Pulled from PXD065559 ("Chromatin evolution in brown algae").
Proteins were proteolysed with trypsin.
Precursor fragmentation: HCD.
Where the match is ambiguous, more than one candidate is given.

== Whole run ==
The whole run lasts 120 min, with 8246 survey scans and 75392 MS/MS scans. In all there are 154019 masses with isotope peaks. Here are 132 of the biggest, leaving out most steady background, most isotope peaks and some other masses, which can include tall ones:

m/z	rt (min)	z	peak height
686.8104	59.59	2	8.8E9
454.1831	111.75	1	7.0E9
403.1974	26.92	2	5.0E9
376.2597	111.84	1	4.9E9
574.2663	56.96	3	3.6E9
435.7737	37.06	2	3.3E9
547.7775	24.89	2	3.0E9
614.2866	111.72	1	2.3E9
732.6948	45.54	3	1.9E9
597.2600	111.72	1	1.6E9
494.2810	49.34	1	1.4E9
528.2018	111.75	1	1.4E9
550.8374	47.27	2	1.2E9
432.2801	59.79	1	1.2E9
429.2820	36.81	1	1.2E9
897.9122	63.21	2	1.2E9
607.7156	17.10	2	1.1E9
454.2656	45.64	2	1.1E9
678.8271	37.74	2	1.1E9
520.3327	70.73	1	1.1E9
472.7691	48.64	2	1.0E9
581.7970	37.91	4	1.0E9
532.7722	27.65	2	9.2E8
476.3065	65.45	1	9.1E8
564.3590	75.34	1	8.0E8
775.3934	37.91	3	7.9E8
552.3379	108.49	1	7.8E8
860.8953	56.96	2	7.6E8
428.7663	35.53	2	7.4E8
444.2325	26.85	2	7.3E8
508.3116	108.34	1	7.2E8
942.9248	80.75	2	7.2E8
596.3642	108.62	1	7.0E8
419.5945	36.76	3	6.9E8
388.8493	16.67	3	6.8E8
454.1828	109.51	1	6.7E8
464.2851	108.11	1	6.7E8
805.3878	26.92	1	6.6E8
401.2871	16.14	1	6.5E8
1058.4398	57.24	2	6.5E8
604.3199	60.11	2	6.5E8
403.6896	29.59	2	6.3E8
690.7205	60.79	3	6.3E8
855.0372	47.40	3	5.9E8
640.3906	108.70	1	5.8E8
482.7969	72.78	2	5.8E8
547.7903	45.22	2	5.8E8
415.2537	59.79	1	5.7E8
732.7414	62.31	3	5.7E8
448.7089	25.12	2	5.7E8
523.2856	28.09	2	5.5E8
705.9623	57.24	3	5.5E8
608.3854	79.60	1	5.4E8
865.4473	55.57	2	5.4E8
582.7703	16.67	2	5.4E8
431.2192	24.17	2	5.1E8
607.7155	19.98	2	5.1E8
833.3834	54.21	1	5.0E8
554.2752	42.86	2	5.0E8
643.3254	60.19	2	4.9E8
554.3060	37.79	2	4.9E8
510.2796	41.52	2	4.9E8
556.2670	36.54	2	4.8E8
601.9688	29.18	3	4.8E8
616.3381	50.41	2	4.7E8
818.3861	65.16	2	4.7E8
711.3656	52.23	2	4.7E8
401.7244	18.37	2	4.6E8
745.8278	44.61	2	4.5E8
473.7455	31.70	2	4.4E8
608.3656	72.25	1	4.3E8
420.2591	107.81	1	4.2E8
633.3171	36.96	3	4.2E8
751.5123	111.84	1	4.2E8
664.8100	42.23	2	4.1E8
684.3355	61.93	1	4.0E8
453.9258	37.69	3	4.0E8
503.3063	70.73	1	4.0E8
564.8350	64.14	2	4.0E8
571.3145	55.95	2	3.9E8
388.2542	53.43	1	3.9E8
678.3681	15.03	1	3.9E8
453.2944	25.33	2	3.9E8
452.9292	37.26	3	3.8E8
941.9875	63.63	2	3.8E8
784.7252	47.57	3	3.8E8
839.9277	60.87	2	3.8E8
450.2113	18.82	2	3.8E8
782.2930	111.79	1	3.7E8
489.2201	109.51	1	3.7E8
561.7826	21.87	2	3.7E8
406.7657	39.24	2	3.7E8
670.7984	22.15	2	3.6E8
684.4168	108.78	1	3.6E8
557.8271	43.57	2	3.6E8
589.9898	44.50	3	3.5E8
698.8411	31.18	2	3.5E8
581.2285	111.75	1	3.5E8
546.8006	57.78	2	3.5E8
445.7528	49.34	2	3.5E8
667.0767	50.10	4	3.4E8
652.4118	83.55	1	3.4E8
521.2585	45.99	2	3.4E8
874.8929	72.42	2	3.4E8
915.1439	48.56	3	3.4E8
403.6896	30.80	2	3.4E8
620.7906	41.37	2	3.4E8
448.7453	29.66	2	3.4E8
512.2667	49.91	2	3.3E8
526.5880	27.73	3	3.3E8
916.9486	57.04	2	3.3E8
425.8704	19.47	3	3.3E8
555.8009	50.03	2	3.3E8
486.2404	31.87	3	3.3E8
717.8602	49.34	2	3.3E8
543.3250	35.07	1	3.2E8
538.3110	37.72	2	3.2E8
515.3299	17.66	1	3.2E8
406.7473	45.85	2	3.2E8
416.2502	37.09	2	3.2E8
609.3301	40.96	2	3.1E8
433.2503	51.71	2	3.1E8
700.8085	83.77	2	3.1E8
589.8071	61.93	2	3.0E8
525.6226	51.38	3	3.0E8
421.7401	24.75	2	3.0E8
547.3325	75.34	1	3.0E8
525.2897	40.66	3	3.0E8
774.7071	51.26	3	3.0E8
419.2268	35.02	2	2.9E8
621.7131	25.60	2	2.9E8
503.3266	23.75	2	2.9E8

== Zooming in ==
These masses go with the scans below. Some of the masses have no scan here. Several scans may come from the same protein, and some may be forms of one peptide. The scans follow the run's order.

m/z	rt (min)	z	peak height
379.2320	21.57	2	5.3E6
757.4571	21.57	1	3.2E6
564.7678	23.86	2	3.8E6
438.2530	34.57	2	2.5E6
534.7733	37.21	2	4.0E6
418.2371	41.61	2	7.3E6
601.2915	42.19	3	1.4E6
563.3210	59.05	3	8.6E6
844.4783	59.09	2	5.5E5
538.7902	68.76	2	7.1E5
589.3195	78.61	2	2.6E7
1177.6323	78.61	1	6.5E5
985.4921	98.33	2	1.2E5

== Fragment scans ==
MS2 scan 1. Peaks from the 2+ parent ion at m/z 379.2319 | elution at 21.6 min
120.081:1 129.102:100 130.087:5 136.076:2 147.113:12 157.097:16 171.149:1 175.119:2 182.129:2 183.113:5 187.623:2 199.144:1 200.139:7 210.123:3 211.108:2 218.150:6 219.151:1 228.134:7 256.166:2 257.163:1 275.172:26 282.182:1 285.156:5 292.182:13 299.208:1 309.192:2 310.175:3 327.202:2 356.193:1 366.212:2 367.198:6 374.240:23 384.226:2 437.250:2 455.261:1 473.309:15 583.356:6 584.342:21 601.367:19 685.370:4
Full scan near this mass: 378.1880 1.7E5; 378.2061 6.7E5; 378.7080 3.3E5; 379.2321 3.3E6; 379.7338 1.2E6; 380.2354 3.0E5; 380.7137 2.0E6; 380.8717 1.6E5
Marked peaks: 147.113: y_1 +K | 374.240: y_4 +GLG | 187.623: y_4^2+ | 601.367: y_7 +AVG | 157.097: b_1 +[Formyl]-K | 228.134: b_2 +A | 327.202: b_3 +V | 384.226: b_4 +G | 130.087: y_1-NH3 | 584.342: y_7-NH3 | 210.123: b_2-H2O | 211.108: b_2-NH3 | 309.192: b_3-H2O | 310.175: b_3-NH3 | 366.212: b_4-H2O | 367.198: b_4-NH3 | 129.102: a_1 | 200.139: a_2 | 299.208: a_3 | 285.156: int. AVGG
Best hit: [Formyl]-KAVGGLGK (90%)

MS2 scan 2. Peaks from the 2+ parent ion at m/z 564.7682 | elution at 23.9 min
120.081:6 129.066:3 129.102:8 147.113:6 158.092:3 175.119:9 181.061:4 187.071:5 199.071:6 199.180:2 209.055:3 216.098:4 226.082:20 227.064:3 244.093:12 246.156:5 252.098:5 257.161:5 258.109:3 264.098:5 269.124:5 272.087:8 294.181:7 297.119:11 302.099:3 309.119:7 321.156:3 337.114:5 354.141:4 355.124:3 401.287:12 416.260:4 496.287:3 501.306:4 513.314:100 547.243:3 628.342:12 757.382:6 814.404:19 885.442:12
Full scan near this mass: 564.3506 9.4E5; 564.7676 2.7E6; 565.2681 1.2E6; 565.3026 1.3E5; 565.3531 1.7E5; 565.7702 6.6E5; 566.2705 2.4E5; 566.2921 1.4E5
Marked peaks: 175.119: y_1 +R | 246.156: y_2 +A | 416.260: y_4 +GL | 513.314: y_5 +P | 257.161: y_5^2+ | 628.342: y_6 +D | 757.382: y_7 +E | 814.404: y_8 +G | 885.442: y_9 +A | 244.093: b_2 +EN | 158.092: y_1-NH3 | 496.287: y_5-NH3 | 226.082: b_2-H2O | 227.064: b_2-NH3 | 297.119: b_3-H2O | 354.141: b_4-H2O | 355.124: b_4-NH3 | 216.098: a_2 | 129.066: int. AG | 187.071: int. GE | 258.109: int. AGE | 302.099: int. GED
Best hit: ENAGEDPGLAR (99%)

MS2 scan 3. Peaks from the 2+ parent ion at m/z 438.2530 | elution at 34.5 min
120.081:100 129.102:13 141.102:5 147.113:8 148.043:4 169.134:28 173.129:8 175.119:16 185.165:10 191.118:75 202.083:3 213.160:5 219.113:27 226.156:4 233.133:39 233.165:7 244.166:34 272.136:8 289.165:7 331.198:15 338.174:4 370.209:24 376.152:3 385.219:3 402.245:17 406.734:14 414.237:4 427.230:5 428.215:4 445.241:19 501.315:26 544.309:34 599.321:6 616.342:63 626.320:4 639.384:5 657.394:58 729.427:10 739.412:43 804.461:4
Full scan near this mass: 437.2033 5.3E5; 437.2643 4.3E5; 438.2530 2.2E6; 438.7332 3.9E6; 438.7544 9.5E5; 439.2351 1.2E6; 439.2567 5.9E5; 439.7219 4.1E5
Marked peaks: 147.113: y_1 +K | 244.166: y_2 +P | 331.198: y_3 +S | 445.241: y_4 +N | 544.309: y_5 +V | 657.394: y_6 +L | 804.461: y_7 +F | 219.113: b_2 +AF | 129.102: y_1-H2O | 226.156: y_2-H2O | 427.230: y_4-H2O | 428.215: y_4-NH3 | 639.384: y_6-H2O | 191.118: a_2 | 185.165: int. LV-CO | 202.083: int. NS | 213.160: int. LV | 414.237: int. LVNS | 120.081: F immonium
Best hit: AFLVNSPK (99%)

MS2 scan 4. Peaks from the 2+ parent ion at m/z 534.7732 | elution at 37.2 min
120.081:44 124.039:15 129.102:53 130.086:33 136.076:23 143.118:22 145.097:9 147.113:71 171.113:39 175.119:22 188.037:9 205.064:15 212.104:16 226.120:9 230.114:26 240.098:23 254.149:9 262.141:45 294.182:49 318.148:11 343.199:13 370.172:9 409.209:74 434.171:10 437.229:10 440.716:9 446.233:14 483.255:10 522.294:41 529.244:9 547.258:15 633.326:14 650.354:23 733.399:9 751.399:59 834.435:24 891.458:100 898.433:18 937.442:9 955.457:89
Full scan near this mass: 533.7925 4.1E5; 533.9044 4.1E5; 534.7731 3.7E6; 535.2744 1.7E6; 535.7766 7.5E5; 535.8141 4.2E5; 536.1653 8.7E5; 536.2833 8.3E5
Marked peaks: 147.113: y_1 +K | 262.141: y_2 +D | 409.209: y_3 +F | 522.294: y_4 +I | 650.354: y_5 +Q | 751.399: y_6 +T | 898.433: y_7 +M[Oxidation] | 955.457: y_8 +G | 171.113: b_2 +IG | 318.148: b_3 +M[Oxidation] | 547.258: b_5 +TQ | 129.102: y_1-H2O | 130.086: y_1-NH3 | 633.326: y_5-NH3 | 733.399: y_6-H2O | 834.435: y_7-CH4SO | 440.716: y_7-H2O^2+ | 891.458: y_8-CH4SO | 937.442: y_8-H2O | 254.149: b_3-CH4SO | 483.255: b_5-CH4SO | 529.244: b_5-H2O | 143.118: a_2 | 205.064: int. GM[Oxidation] | 212.104: int. TQ-H2O | 230.114: int. TQ | 343.199: int. TQI | 434.171: int. GM[Oxidation]TQ | 120.081: F immonium
Best hit: IGM[Oxidation]TQIFDK (99%)

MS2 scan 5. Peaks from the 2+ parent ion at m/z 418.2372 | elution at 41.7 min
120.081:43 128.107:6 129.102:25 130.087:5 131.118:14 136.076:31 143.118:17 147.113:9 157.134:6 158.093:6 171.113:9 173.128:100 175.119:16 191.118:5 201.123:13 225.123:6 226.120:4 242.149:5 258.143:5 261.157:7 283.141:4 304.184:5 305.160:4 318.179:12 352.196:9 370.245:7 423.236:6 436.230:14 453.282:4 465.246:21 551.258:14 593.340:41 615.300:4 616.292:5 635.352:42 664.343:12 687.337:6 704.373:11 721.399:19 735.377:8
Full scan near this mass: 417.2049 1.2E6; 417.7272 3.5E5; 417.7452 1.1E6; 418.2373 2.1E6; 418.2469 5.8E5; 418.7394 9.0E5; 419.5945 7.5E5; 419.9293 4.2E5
Marked peaks: 147.113: y_1 +K | 261.157: y_2 +N | 318.179: y_3 +G | 465.246: y_4 +F | 635.352: y_6 +GI | 201.123: b_2 +SI | 258.143: b_3 +G | 129.102: y_1-H2O | 130.087: y_1-NH3 | 173.128: a_2 | 143.118: int. IG-CO | 171.113: int. IG | 120.081: F immonium
Best hit: SIGIFGNK (99%)

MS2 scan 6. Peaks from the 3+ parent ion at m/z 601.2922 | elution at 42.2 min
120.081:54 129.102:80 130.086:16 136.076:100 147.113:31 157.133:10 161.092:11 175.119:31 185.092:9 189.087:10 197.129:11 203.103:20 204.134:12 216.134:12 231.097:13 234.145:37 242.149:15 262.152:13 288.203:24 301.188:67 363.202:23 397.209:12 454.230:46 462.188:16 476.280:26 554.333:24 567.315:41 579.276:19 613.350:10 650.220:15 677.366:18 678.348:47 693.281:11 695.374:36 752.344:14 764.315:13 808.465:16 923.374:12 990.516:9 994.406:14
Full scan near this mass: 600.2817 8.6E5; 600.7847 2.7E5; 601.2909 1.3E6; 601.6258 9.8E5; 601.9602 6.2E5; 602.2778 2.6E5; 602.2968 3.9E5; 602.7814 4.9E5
Marked peaks: 147.113: y_1 +K | 234.145: y_2 +S | 397.209: y_3 +Y | 454.230: y_4 +G | 567.315: y_5 +I | 695.374: y_6 +Q | 231.097: b_2 +TE | 923.374: b_8 | 462.188: b_8^2+ | 994.406: b_9 +A | 129.102: y_1-H2O | 130.086: y_1-NH3 | 216.134: y_2-H2O | 677.366: y_6-H2O | 678.348: y_6-NH3 | 203.103: a_2 | 242.149: int. IQ | 136.076: Y immonium
Best hit: TEKNN[Deamidated]GYDAIQIGYSK (75%); else TEKN[Deamidated]NGYDAIQIGYSK (15%)
The peaks do not settle the modification site.

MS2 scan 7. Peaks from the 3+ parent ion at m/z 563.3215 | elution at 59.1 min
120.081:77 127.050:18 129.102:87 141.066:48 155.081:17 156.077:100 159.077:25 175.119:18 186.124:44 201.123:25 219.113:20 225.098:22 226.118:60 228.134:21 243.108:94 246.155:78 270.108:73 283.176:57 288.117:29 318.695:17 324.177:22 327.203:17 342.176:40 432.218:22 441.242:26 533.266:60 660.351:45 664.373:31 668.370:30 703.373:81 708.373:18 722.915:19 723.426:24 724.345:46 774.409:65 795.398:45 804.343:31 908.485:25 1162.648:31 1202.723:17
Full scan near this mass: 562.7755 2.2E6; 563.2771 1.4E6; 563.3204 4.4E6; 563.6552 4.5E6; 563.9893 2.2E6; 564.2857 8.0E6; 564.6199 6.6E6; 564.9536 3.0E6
Marked peaks: 156.077: y_1 +H | 243.108: y_2 +S | 342.176: y_3 +V | 441.242: y_4 +V | 668.370: y_6 +NI | 1162.648: y_11 | 722.915: y_14^2+ +PGK | 723.426: b_15^2+ | 225.098: y_2-H2O | 127.050: b_2-H2O | 226.118: b_3-H2O | 283.176: int. PGK | 327.203: int. NIV
Best hit: GSVPGKPGNLLNIVVSH (90%)

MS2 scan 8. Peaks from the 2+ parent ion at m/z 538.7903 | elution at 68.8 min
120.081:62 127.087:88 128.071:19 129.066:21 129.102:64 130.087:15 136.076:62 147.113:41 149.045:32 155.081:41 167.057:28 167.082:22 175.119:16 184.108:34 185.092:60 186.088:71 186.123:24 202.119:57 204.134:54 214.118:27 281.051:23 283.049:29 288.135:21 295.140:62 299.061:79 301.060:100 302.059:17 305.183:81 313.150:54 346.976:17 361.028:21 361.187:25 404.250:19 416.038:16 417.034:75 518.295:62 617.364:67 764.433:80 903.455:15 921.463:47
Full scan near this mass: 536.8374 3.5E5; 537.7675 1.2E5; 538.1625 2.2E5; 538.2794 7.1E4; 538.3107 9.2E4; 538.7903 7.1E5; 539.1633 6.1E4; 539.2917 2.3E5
Marked peaks: 147.113: y_1 +K | 204.134: y_2 +G | 305.183: y_3 +T | 404.250: y_4 +V | 518.295: y_5 +N | 617.364: y_6 +V | 764.433: y_7 +F | 128.071: b_1 +[Formyl]-V | 185.092: b_2 +G | 313.150: b_3 +Q | 129.102: y_1-H2O | 130.087: y_1-NH3 | 186.123: y_2-H2O | 167.082: b_2-H2O | 295.140: b_3-H2O | 361.187: int. FVN | 120.081: F immonium
Best hit: [Formyl]-VGQFVNVTGK (90%)

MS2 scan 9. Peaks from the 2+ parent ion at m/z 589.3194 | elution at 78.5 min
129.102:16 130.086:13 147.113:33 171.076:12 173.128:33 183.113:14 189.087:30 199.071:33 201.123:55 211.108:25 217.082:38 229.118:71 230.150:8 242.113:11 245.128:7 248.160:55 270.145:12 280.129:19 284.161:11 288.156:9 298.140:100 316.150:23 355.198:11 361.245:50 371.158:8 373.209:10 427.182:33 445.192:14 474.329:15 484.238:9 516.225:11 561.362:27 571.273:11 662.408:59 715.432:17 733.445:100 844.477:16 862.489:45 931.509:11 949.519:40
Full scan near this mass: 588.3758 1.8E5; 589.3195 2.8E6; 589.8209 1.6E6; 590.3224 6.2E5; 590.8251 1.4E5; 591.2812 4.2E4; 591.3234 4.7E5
Marked peaks: 147.113: y_1 +K | 248.160: y_2 +T | 361.245: y_3 +L | 474.329: y_4 +I | 561.362: y_5 +S | 662.408: y_6 +T | 733.445: y_7 +A | 862.489: y_8 +E | 949.519: y_9 +S | 229.118: b_2 +[Formyl]-SL | 316.150: b_3 +S | 445.192: b_4 +E | 516.225: b_5 +A | 129.102: y_1-H2O | 130.086: y_1-NH3 | 230.150: y_2-H2O | 715.432: y_7-H2O | 844.477: y_8-H2O | 931.509: y_9-H2O | 211.108: b_2-H2O | 298.140: b_3-H2O | 427.182: b_4-H2O | 201.123: a_2 | 288.156: a_3 | 171.076: int. TS-H2O | 189.087: int. TS | 199.071: int. SE-H2O | 217.082: int. SE | 373.209: int. ATSI
Best hit: [Formyl]-SLSEATSILTK (85%)

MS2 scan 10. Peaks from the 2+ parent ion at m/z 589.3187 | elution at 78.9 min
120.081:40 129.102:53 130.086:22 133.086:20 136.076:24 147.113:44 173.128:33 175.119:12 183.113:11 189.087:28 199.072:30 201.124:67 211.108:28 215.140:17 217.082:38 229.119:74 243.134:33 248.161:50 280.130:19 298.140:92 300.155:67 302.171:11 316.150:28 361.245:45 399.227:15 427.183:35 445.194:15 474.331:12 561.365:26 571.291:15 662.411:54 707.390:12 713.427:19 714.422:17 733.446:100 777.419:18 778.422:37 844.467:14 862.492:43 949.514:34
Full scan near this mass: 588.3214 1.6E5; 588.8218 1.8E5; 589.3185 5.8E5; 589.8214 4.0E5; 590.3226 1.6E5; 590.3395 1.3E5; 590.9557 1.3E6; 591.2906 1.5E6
The same precursor as scan 9 and at about the same time. The peaks in common include scan 9's y_2, y_3, y_4, y_5, y_6, y_7, y_8 and y_9.
Marked peaks: 147.113: y_1 +K | 248.161: y_2 +T | 361.245: y_3 +L | 474.331: y_4 +I | 561.365: y_5 +S | 662.411: y_6 +T | 733.446: y_7 +A | 862.492: y_8 +E | 949.514: y_9 +S | 229.119: b_2 +[Formyl]-SL | 316.150: b_3 +S | 445.194: b_4 +E | 129.102: y_1-H2O | 130.086: y_1-NH3 | 211.108: b_2-H2O | 298.140: b_3-H2O | 427.183: b_4-H2O | 201.124: a_2 | 189.087: int. TS | 199.072: int. SE-H2O | 215.140: int. LT | 217.082: int. SE | 302.171: int. TSI
Best hit: [Formyl]-SLSEATSILTK (90%)

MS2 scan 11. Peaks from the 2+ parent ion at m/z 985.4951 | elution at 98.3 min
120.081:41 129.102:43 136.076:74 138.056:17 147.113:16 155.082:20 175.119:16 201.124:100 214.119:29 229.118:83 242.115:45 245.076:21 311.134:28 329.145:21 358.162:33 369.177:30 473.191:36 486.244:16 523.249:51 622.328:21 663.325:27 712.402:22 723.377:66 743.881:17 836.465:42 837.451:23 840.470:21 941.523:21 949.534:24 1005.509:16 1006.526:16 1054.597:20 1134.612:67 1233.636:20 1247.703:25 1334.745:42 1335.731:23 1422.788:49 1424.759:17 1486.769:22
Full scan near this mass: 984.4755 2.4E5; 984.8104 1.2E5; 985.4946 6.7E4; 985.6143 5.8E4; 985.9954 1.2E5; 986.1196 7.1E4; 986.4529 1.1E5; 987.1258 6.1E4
Marked peaks: 147.113: y_1 +K | 523.249: y_4 +DNF | 622.328: y_5 +V | 723.377: y_6 +T | 836.465: y_7 +L | 949.534: y_8 +I | 1134.612: y_10 +GQ | 1247.703: y_11 +L | 1334.745: y_12 +S | 229.118: b_2 +DL | 358.162: b_3 +E | 473.191: b_4 +D | 129.102: y_1-H2O | 201.124: a_2 | 245.076: int. ED | 329.145: int. VDN | 120.081: F immonium | 136.076: Y immonium
Best hit: DLEDYSLGQILTVDNFK (99%)

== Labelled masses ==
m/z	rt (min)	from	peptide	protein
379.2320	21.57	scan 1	[Formyl]-KAVGGLGK	DCD of Homo sapiens, a contaminant
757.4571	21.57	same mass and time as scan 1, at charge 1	[Formyl]-KAVGGLGK	DCD of Homo sapiens, a contaminant
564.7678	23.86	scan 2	ENAGEDPGLAR	DCD of Homo sapiens, a contaminant
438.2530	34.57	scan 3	AFLVNSPK	rpl19
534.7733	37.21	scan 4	IGM[Oxidation]TQIFDK	rpl3
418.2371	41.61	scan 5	SIGIFGNK	rpl3
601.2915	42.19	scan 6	TEKNN[Deamidated]GYDAIQIGYSK (site uncertain)	rpl3
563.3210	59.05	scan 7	GSVPGKPGNLLNIVVSH	rpl3
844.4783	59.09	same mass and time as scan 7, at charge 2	GSVPGKPGNLLNIVVSH	rpl3
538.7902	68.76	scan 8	[Formyl]-VGQFVNVTGK	rpl3
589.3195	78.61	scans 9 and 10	[Formyl]-SLSEATSILTK	atpG
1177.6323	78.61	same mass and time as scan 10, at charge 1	[Formyl]-SLSEATSILTK	atpG
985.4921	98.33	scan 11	DLEDYSLGQILTVDNFK	rpl3

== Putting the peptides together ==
- Scans 1 and 2: 2 peptides of Dermcidin (DCD, P81605, Homo sapiens), a common contaminant. These scans cover residues 43-53 and 75-82 of its 110 residues.
- Scans 4, 5, 6, 7, 8 and 11: 6 peptides of Large ribosomal subunit protein uL3c (rpl3, A0A6B7IIP1, Scytosiphon promiscuus). These scans cover residues 2-18, 40-55, 87-113 and 191-207 of its 207 residues.